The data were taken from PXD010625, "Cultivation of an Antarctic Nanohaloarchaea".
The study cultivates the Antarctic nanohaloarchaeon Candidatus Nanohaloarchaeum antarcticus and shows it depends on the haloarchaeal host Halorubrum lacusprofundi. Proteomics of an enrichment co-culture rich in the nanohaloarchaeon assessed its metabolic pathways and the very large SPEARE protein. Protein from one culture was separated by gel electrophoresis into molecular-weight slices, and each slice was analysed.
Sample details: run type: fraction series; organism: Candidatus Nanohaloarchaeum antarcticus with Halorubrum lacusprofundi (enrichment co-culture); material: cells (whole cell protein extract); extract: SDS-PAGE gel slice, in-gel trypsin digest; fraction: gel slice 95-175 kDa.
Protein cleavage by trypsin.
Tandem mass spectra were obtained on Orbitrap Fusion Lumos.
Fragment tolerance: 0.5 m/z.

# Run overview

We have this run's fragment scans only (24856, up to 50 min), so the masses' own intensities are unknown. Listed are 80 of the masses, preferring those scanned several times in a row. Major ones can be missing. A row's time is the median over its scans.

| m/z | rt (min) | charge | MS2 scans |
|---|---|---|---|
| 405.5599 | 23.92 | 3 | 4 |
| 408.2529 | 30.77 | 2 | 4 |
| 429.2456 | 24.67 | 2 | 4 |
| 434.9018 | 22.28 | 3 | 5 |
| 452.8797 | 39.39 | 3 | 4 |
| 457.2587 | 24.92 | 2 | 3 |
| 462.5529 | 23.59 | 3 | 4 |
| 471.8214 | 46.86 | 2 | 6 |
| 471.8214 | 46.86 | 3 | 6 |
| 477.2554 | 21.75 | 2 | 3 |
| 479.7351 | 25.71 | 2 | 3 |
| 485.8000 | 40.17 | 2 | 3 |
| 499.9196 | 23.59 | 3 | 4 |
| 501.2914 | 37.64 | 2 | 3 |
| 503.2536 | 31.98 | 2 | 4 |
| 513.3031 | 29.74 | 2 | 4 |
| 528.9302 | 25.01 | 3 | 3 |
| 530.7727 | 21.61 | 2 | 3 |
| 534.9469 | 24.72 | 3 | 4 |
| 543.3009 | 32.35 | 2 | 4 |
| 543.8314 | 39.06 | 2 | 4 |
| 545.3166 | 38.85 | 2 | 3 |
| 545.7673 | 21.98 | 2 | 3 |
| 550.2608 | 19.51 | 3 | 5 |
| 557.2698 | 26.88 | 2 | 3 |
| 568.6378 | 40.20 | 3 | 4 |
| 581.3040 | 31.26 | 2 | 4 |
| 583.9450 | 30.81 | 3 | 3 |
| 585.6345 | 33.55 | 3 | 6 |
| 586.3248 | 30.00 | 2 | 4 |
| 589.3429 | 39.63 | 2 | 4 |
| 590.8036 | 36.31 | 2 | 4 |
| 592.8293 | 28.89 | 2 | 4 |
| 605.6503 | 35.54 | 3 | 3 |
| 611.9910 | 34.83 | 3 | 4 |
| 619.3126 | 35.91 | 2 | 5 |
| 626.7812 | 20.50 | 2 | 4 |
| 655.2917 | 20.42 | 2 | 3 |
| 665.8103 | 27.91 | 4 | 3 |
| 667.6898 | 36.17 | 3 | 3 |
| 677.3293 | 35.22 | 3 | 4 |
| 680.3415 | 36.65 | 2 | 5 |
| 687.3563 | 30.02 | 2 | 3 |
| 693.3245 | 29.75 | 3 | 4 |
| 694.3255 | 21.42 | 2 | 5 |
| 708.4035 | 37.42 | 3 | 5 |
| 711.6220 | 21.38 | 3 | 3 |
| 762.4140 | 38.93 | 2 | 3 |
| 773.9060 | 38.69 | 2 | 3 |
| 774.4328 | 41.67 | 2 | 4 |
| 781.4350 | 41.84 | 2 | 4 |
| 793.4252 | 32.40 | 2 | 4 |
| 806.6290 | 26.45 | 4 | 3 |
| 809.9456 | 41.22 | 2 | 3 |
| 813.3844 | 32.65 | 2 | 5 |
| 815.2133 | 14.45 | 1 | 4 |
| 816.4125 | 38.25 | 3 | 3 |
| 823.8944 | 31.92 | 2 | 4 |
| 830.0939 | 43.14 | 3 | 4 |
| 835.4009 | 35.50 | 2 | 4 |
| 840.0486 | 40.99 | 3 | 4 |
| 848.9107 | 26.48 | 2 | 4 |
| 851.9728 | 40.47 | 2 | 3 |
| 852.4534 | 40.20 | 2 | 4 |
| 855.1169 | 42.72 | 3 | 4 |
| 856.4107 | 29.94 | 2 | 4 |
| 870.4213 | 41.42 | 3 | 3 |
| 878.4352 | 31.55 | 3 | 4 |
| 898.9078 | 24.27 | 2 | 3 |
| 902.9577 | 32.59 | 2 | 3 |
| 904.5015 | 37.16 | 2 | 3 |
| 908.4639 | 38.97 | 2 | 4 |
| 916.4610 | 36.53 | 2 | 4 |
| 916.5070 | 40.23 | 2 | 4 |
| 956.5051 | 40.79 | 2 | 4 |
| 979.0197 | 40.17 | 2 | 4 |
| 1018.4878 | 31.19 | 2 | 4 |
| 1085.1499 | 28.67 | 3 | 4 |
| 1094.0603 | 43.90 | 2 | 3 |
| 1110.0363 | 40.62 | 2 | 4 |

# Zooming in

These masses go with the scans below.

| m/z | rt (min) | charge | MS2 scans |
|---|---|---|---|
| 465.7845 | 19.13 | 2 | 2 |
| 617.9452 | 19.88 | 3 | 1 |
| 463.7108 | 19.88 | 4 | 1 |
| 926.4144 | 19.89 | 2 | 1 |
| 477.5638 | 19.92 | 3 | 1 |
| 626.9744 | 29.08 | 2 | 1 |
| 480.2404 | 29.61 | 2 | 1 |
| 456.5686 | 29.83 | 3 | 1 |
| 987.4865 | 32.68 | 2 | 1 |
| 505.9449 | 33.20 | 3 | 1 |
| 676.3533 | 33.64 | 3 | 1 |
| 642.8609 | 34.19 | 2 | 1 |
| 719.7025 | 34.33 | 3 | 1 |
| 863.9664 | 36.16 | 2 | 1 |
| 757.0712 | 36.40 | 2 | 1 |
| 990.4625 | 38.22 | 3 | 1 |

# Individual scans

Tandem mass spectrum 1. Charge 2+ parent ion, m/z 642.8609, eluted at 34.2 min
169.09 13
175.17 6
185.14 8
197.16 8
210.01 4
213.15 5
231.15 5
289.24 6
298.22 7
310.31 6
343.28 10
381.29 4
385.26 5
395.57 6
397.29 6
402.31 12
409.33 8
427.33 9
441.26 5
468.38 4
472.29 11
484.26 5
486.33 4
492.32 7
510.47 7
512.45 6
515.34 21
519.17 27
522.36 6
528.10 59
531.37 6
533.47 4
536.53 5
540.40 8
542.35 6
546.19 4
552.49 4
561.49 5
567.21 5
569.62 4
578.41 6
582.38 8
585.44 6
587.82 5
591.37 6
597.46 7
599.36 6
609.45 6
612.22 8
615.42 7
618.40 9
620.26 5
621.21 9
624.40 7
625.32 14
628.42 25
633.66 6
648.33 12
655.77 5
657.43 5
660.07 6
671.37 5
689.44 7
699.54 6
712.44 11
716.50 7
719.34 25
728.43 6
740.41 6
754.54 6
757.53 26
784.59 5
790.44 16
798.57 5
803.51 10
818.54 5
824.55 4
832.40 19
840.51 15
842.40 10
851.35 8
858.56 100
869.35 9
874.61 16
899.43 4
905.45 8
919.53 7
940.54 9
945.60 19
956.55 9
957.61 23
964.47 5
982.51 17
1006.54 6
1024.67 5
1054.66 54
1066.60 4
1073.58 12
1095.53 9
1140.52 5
Proposed peptide: ETPVTELIINR - 99%
Ions assigned:
858.56,y7
528.10,y9++
1054.66,y9
757.53,y6
628.42,y5
957.61,y8
515.34,y4
840.51,y7-H2O
402.31,y3
940.54,y8-NH3
427.33,b4
409.33,b4-H2O
175.17,y1
289.24,y2
385.26,y3-NH3
231.15,b2
657.43,b6
213.15,b2-H2O

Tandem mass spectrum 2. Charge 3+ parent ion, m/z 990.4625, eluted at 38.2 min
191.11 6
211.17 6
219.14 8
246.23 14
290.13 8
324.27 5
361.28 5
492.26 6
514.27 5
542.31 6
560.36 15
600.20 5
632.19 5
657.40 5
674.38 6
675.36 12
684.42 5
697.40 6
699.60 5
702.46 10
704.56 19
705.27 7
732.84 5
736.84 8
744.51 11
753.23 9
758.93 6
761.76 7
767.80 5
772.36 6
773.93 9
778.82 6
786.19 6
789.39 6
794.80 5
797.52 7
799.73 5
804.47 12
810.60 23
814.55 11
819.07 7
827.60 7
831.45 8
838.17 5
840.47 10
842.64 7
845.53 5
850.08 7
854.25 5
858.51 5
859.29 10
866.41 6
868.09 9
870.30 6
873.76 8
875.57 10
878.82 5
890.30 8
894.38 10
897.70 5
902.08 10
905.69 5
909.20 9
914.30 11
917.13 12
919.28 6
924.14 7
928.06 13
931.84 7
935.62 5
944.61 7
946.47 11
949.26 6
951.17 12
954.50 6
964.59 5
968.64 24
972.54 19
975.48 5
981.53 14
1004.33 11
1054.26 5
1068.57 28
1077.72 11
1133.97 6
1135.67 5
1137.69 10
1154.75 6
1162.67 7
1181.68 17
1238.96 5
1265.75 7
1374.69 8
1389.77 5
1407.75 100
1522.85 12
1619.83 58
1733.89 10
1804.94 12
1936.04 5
Proposed peptide: SMASDPIIFAMANPDPEITYEDAKDAR at M+1 - 99%
Ions assigned:
1407.75,y12
1619.83,y14
1068.57,y9
968.64,y17++
810.60,y14++
704.56,y12++
1181.68,y10
560.36,y5
246.23,y2
804.47,y7
1522.85,y13
675.36,y6
951.17,b18++
1804.94,y16
1077.72,y19++
1004.33,y18++
1733.89,y15
702.46,b7
219.14,b2
290.13,b3
944.61,b9-H2O
797.52,b8-H2O
492.26,b5
191.11,a2
542.31,y5-H2O
674.38,a7
657.40,y6-H2O
361.28,y3
684.42,b7-H2O
1389.77,y12-H2O
1936.04,y17

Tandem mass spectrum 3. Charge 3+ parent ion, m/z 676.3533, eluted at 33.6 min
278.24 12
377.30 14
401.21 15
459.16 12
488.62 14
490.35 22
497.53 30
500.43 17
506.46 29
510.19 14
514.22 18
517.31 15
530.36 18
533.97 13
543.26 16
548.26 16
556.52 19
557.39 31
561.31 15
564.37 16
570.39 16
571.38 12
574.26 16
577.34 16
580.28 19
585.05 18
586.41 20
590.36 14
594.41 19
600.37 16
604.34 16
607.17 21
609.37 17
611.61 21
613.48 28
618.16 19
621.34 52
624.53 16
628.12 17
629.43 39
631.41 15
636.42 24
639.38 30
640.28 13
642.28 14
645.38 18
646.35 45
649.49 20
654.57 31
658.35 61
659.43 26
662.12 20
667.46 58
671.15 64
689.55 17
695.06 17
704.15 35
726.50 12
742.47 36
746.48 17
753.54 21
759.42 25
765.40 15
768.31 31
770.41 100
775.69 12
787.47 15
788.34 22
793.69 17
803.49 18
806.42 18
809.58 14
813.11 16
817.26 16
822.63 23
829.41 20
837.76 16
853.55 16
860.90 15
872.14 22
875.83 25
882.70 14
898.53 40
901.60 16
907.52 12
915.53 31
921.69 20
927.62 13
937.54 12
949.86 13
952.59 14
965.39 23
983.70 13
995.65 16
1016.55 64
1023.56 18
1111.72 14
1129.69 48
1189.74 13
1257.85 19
Proposed peptide: RAEEQGVKLTYMPFVMK - 99%
Ions assigned:
770.41,b7
1016.55,y8
621.34,y5
1129.69,y9
898.53,b8
629.43,y10++
742.47,a7
704.15,b12++
915.53,y7
506.46,b9++
604.34,y5-NH3
377.30,y3
278.24,y2

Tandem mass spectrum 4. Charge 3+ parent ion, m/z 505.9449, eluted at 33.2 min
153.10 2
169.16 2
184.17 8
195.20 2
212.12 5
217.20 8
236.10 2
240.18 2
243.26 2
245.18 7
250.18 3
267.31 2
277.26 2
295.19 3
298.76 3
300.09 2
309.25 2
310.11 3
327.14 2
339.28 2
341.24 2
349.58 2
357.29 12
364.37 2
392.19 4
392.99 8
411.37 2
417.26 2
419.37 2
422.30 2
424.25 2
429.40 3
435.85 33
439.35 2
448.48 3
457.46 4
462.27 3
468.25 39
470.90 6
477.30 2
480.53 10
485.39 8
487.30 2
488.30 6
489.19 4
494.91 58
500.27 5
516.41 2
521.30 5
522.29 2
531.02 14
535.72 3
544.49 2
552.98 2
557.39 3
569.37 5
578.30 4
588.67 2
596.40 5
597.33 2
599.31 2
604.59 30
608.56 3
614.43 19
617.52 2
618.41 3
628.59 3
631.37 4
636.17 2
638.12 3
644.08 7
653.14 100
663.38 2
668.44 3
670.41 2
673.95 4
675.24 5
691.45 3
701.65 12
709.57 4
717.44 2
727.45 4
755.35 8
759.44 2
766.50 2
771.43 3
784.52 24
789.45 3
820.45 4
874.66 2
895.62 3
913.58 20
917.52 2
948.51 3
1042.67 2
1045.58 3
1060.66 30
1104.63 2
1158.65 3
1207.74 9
Proposed peptide: NPPFFEGIEKPLK - 99%
Ions assigned:
653.14,y11++
468.25,y12+++
435.85,y11+++
1060.66,y9
604.59,y10++
784.52,y7
913.58,y8
614.43,y5
531.02,y9++
701.65,y12++
357.29,y3
1207.74,y10
392.99,y7++
485.39,y4
184.17,a2
212.12,b2
596.40,y5-H2O
727.45,y6
457.46,y8++
771.43,b7-H2O
789.45,b7
766.50,y7-H2O
309.25,b3
339.28,y3-H2O
1042.67,y9-H2O
516.41,b9++
597.33,y5-H2O iso1

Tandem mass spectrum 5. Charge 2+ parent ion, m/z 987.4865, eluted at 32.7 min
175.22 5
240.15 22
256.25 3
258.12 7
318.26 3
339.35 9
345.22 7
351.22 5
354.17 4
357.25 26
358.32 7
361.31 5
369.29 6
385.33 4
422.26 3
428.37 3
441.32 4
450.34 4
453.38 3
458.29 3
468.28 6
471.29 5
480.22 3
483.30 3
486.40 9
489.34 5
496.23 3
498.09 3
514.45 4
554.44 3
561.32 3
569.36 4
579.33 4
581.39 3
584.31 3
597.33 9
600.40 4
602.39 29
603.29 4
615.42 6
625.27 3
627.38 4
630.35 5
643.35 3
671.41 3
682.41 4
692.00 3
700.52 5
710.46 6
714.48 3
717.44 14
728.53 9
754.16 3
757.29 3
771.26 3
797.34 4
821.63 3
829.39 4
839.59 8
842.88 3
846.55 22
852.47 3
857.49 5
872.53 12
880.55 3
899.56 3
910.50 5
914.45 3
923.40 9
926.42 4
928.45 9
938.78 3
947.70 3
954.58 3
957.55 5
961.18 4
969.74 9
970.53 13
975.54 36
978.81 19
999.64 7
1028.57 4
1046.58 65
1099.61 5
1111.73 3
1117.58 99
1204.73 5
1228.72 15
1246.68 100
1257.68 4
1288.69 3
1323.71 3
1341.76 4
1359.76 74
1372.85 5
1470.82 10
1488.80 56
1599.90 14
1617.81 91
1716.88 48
Proposed peptide: EKVEELEAAEEDLQSVR - 99%
Ions assigned:
1246.68,y11
1117.58,y10
1617.81,y14
1359.76,y12
1046.58,y9
1488.80,y13
1716.88,y15
975.54,y8
602.39,y5
357.25,b3
240.15,b2-H2O
846.55,y7
978.81,precursor-H2O++
1228.72,y11-H2O
1599.90,y14-H2O
717.44,y6
1470.82,y13-H2O
728.53,b6
923.40,y16++
597.33,b5-H2O
339.35,b3-H2O
928.45,b8
486.40,b4
839.59,b7-H2O
258.12,b2
999.64,b9
358.32,b3 iso1
615.42,b5
710.46,b6-H2O
468.28,b4-H2O
957.55,y8-H2O
857.49,b7
361.31,y3
910.50,b8-H2O
471.29,y4-H2O
489.34,y4
175.22,y1
1099.61,y10-H2O
1257.68,b11
603.29,y5 iso1
1028.57,y9-H2O
1341.76,y12-H2O
256.25,y2-H2O
458.29,a4

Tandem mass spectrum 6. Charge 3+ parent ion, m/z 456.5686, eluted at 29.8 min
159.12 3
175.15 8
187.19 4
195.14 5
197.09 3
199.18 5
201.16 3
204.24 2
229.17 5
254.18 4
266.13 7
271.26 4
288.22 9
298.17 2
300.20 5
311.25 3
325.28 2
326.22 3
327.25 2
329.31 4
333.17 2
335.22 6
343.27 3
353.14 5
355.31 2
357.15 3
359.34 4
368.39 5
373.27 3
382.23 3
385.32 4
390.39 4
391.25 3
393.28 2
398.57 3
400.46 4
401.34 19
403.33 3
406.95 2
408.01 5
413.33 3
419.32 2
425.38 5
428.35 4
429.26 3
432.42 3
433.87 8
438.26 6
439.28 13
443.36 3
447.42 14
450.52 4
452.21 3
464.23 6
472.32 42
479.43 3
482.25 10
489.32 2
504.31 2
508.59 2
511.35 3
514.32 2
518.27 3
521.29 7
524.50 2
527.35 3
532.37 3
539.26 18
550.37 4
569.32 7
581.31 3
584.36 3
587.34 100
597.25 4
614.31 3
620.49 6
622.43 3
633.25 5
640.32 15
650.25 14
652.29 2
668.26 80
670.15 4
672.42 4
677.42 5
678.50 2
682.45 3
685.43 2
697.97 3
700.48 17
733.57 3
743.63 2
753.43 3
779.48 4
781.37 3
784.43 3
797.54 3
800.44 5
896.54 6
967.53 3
Proposed peptide: GHASEGEIDALIR - 99%
Ions assigned:
587.34,y5
668.26,b7
472.32,y4
401.34,y3
539.26,b6
700.48,y6
640.32,a7
650.25,b7-H2O
482.25,b5
288.22,y2
175.15,y1
266.13,b3
464.23,b5-H2O
353.14,b4
195.14,b2
781.37,b8
967.53,b10

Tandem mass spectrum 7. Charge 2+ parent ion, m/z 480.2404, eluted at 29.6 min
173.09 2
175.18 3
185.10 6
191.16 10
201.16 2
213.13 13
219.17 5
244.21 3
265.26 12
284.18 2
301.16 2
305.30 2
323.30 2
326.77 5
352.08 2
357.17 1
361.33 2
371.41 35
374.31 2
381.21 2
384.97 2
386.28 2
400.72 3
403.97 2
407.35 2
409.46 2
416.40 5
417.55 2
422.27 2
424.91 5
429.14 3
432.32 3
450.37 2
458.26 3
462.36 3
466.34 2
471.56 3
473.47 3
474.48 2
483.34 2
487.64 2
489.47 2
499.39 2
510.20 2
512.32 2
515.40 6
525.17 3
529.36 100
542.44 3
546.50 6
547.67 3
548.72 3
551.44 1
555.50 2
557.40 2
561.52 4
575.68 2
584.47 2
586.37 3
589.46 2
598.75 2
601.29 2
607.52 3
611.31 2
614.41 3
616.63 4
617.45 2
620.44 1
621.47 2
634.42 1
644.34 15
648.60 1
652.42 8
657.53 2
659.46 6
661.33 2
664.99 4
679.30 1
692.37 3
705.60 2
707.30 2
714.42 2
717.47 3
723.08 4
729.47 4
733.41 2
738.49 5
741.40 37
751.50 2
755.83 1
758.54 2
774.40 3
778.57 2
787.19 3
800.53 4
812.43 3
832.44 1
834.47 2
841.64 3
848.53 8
Proposed peptide: FAPDPAWR - 98%
Ions assigned:
529.36,y4
741.40,y6
371.41,y6++
644.34,y5
265.26,y4++
191.16,a2
219.17,b2
812.43,y7
432.32,y3
175.18,y1
512.32,y4-NH3
201.16,b2-H2O
361.33,y2

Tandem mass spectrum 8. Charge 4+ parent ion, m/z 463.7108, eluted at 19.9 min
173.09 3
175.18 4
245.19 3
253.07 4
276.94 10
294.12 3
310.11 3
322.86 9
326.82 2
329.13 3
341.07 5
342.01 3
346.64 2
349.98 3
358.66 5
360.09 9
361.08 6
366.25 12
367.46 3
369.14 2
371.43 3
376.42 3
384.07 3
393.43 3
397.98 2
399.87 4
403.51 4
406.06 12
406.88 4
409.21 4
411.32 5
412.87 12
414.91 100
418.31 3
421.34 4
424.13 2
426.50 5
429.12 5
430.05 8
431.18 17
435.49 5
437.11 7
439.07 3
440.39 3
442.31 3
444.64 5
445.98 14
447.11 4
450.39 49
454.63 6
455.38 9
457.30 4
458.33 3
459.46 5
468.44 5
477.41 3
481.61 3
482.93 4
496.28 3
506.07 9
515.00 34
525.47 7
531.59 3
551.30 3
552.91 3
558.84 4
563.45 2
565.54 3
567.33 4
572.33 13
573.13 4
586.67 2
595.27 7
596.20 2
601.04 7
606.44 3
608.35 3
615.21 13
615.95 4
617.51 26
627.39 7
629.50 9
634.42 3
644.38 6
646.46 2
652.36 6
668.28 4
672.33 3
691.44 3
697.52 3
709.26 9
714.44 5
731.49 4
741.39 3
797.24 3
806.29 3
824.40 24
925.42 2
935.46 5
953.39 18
Proposed peptide: GVHDGEGGDEAPSPSRER - 99%
Ions assigned:
414.91,y7++
450.39,y8++
515.00,y9++
824.40,b9
953.39,b10
572.33,y10++
366.25,y6++
412.87,b9++
506.07,y9-H2O++
709.26,b8
629.50,y12++
322.86,y5++
595.27,b6
652.36,b7
175.18,y1
731.49,y6
409.21,b4
294.12,b3
596.20,b6 iso1

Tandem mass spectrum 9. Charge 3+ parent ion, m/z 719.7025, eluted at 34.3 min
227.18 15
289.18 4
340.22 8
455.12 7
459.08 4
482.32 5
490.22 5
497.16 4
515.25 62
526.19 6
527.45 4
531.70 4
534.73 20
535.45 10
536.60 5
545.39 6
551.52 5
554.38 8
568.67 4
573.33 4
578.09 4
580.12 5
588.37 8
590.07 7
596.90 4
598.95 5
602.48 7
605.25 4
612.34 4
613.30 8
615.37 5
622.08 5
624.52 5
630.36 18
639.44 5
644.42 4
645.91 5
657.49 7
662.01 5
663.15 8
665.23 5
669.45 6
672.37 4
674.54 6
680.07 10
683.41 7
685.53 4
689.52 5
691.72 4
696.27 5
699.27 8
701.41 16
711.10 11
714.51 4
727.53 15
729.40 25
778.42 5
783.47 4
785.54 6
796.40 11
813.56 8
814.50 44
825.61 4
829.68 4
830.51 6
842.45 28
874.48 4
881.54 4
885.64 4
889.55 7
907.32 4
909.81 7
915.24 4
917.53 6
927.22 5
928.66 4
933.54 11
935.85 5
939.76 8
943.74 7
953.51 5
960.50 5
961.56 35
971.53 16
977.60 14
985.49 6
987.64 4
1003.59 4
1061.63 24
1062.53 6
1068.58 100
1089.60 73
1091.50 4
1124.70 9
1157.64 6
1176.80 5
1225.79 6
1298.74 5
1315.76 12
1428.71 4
Proposed peptide: TADRLGLSFQPEIVDPENR - 99%
Ions assigned:
1068.58,y9
1089.60,b10
515.25,y4
814.50,b8
961.56,b9
842.45,y7
729.40,y6
1061.63,a10
534.73,y9++
630.36,y5
971.53,y8
727.53,b7
1315.76,b12
796.40,b8-H2O
933.54,a9
613.30,y5-NH3
545.39,b10++
953.51,y8-H2O
598.95,y10++
289.18,y2
612.34,y5-H2O
672.37,y11++
1428.71,b13

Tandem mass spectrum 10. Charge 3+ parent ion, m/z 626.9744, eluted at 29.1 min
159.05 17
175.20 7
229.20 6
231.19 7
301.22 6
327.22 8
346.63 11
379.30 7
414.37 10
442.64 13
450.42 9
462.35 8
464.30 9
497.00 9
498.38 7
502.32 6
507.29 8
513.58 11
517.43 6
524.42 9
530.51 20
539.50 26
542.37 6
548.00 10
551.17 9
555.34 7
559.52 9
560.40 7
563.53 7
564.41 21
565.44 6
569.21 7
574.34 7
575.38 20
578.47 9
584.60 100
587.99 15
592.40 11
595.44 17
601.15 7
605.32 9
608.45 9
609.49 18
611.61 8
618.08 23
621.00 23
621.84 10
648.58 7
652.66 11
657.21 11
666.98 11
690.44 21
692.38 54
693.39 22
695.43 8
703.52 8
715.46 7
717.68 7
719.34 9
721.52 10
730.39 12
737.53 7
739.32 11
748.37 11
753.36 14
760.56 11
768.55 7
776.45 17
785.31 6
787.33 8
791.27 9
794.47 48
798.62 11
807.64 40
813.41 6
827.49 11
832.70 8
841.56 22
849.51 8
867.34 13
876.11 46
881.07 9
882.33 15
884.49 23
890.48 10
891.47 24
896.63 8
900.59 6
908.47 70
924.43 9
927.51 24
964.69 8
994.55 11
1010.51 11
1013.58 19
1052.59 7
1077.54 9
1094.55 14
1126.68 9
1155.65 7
Proposed peptide: KHGDEWLEGHDLSSLR - 99%
Ions assigned:
584.60,y15+++
876.11,y15++
807.64,y14++
884.49,y8
690.44,y6
575.38,y5
1013.58,y9
159.05,imm. W
595.44,b10++
753.36,b6
442.64,y8++
827.49,y7
657.21,y11++
721.52,y12++
414.37,y7++
1126.68,y10
462.35,y4
849.51,b7-NH3
507.29,y9++
1052.59,b9
175.20,y1

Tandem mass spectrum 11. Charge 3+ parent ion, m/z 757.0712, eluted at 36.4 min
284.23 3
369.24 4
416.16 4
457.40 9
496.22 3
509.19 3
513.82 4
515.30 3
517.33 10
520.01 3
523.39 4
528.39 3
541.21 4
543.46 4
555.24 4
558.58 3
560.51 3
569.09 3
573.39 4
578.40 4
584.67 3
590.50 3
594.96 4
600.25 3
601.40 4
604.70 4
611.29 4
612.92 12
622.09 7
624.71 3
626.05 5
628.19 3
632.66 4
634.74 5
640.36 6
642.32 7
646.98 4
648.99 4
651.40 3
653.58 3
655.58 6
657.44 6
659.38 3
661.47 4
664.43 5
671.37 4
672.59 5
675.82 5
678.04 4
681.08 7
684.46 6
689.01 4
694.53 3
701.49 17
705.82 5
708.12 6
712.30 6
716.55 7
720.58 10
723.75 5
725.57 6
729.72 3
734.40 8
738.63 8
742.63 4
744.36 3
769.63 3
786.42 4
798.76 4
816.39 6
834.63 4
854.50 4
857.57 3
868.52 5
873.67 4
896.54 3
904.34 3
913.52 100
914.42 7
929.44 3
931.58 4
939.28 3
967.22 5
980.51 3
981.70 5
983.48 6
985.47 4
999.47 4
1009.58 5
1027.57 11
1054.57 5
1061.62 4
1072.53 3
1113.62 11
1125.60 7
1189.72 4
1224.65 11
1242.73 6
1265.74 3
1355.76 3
Proposed peptide: VAWDKGEQIQSIPDAIGTALR at M+1 - 99%
Ions assigned:
913.52,y9
701.49,y7
612.92,b11-H2O++ or y12-NH3++
1224.65,b11-H2O or y12-NH3
1027.57,b9
1113.62,y11
517.33,y5
457.40,y9++
684.46,y7-NH3
640.36,b6-NH3
816.39,y8
657.44,b6
786.42,b7
513.82,y10++
600.25,b5
1355.76,b12

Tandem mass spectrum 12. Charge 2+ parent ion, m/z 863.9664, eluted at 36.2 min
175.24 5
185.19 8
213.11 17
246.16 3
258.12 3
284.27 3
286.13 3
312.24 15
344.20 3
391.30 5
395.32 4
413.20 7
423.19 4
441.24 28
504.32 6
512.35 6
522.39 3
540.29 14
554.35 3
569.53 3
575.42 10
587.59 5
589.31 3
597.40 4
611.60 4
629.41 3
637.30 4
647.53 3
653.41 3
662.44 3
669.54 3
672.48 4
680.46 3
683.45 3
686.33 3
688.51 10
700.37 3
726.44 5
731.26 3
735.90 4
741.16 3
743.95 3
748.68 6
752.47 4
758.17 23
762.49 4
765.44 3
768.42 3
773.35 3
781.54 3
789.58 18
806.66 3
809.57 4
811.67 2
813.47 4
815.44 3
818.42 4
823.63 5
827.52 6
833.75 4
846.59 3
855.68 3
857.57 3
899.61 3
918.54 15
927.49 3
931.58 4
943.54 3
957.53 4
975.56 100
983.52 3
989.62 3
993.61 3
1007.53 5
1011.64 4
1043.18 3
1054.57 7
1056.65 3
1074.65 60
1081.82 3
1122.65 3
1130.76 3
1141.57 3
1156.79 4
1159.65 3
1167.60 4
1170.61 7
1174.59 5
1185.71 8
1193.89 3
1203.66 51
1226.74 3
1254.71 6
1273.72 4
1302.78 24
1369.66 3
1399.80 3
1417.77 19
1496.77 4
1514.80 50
Proposed peptide: IVPDVEVGETLALTDR - 99%
Ions assigned:
975.56,y9
1074.65,y10
1203.66,y11
1514.80,y14
1302.78,y12
758.17,y14++
1417.77,y13
789.58,y7
213.11,b2
918.54,y8
688.51,y6
575.42,y5
185.19,a2
1185.71,y11-H2O
504.32,y4
175.24,y1
391.30,y3
957.53,y9-H2O
752.47,b7
1496.77,y14-H2O
809.57,b8
1399.80,y13-H2O
653.41,b6
1056.65,y10-H2O
781.54,a8

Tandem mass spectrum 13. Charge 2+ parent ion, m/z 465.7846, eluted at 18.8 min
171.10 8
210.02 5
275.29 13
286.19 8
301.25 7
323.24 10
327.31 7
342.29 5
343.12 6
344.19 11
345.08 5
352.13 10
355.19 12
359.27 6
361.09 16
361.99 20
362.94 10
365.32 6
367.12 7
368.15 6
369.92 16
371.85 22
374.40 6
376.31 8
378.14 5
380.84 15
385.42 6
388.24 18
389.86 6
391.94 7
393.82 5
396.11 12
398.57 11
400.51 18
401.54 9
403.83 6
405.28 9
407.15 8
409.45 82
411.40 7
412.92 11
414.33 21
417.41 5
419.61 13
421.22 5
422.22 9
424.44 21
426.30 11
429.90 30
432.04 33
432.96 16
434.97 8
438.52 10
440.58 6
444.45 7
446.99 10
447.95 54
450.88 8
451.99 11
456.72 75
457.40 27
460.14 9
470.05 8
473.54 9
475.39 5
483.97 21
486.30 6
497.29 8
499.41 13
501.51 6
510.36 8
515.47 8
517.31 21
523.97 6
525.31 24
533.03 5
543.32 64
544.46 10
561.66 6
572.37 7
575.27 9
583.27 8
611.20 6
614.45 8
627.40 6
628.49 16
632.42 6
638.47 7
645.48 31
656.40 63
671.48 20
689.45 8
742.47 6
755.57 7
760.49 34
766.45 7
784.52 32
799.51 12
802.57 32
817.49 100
Proposed peptide: STPKEIKK - 95%
Ions assigned:
456.72,precursor-H2O++
543.32,b5
656.40,b6
784.52,b7
645.48,y5
525.31,b5-H2O
371.85,y6++
517.31,y4
414.33,b4
388.24,y3
499.41,y4-H2O
275.29,y2
323.24,y5++
544.46,b5 iso1
171.10,b2-H2O
286.19,b3
638.47,b6-H2O
766.45,b7-H2O
742.47,y6
627.40,y5-H2O

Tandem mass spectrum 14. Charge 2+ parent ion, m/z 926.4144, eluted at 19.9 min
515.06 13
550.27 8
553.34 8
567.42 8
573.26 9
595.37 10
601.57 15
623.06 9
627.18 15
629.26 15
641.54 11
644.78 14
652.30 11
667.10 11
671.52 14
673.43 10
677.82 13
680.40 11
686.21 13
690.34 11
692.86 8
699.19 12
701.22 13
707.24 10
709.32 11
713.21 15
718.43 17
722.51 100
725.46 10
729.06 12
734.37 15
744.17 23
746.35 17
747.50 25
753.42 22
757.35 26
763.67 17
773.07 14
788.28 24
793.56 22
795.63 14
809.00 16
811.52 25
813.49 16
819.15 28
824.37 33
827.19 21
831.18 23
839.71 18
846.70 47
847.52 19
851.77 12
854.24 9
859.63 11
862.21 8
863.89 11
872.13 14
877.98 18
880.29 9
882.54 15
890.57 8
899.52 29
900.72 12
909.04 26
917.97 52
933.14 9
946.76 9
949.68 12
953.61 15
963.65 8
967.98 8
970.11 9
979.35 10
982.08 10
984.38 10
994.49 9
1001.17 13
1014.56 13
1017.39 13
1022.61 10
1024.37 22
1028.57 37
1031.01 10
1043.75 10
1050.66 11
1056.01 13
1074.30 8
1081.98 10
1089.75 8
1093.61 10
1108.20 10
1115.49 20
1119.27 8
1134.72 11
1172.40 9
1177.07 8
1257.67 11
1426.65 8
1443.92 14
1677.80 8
Same neutral mass as scan 8, at another charge and at about the same time. Shared peaks include that scan's b6, b7, b8 and b9.
Proposed peptide: GVHDGEGGDEAPSPSRER - 99%
Ions assigned:
722.51,y14++
1028.57,y9
824.37,b9
899.52,y8
1024.37,b11
900.72,y8 iso1
709.32,b8
652.30,b7
1257.67,y12
595.37,b6

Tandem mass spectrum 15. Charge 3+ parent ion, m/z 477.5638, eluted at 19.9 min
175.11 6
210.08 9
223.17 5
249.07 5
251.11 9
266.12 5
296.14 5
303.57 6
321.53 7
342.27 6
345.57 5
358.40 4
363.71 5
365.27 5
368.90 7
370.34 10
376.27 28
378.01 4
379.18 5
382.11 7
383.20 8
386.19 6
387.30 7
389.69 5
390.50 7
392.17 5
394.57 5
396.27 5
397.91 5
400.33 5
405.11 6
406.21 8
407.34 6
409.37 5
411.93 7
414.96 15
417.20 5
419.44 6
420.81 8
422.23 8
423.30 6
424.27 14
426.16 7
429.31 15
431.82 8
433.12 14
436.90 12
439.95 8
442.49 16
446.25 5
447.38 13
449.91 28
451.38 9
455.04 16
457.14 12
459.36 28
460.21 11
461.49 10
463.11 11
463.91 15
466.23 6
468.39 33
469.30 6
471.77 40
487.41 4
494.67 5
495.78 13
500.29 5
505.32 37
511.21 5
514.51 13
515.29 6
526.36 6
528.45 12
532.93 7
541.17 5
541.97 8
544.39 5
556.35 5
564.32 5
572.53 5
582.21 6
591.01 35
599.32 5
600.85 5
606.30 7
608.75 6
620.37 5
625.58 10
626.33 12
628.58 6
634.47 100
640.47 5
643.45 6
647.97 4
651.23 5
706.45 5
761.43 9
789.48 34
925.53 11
Proposed peptide: YSVRPGEHEGGSR - 99%
Ions assigned:
634.47,y12++
471.77,precursor-H2O+++
505.32,y5
591.01,y11++
789.48,b7
376.27,y4
414.96,y8++
528.45,b9++
925.53,y9
251.11,b2
175.11,y1
223.17,a2

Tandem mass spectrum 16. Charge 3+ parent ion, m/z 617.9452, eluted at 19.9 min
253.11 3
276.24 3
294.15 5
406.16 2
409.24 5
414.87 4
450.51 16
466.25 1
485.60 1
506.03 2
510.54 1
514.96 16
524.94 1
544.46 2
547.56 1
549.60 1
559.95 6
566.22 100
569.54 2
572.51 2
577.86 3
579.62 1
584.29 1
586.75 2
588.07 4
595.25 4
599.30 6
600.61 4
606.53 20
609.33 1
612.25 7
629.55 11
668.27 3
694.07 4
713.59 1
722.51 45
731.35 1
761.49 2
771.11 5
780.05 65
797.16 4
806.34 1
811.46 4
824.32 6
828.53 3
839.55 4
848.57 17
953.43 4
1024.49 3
The same neutral mass as scan 8, at another charge and at about the same time. Shared peaks include scan 8's b3, b4, b6, b9, b10, y8++, y9++ and y12++.
Proposed peptide: GVHDGEGGDEAPSPSRER - 99%
Ions assigned:
566.22,y16+++
780.05,y15++
722.51,y14++
848.57,y16++
450.51,y8++
514.96,y9++
629.55,y12++
824.32,b9
409.24,b4
294.15,b3
694.07,y13++
953.43,b10
811.46,y7-NH3
595.25,b6
276.24,b3-H2O
1024.49,b11
828.53,y7
466.25,b5

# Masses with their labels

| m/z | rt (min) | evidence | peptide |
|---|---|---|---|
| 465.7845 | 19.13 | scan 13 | STPKEIKK |
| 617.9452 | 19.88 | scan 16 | GVHDGEGGDEAPSPSRER |
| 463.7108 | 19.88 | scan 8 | GVHDGEGGDEAPSPSRER |
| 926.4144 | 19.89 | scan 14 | GVHDGEGGDEAPSPSRER |
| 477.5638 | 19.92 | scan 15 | YSVRPGEHEGGSR |
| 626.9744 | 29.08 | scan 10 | KHGDEWLEGHDLSSLR |
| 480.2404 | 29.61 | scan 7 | FAPDPAWR |
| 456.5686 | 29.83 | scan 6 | GHASEGEIDALIR |
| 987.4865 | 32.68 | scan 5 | EKVEELEAAEEDLQSVR |
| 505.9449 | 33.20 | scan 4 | NPPFFEGIEKPLK |
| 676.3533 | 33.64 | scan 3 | RAEEQGVKLTYMPFVMK |
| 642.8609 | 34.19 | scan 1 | ETPVTELIINR |
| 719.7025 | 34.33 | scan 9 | TADRLGLSFQPEIVDPENR |
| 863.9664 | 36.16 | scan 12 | IVPDVEVGETLALTDR |
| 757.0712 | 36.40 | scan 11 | VAWDKGEQIQSIPDAIGTALR at M+1 |
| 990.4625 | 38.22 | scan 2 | SMASDPIIFAMANPDPEITYEDAKDAR at M+1 |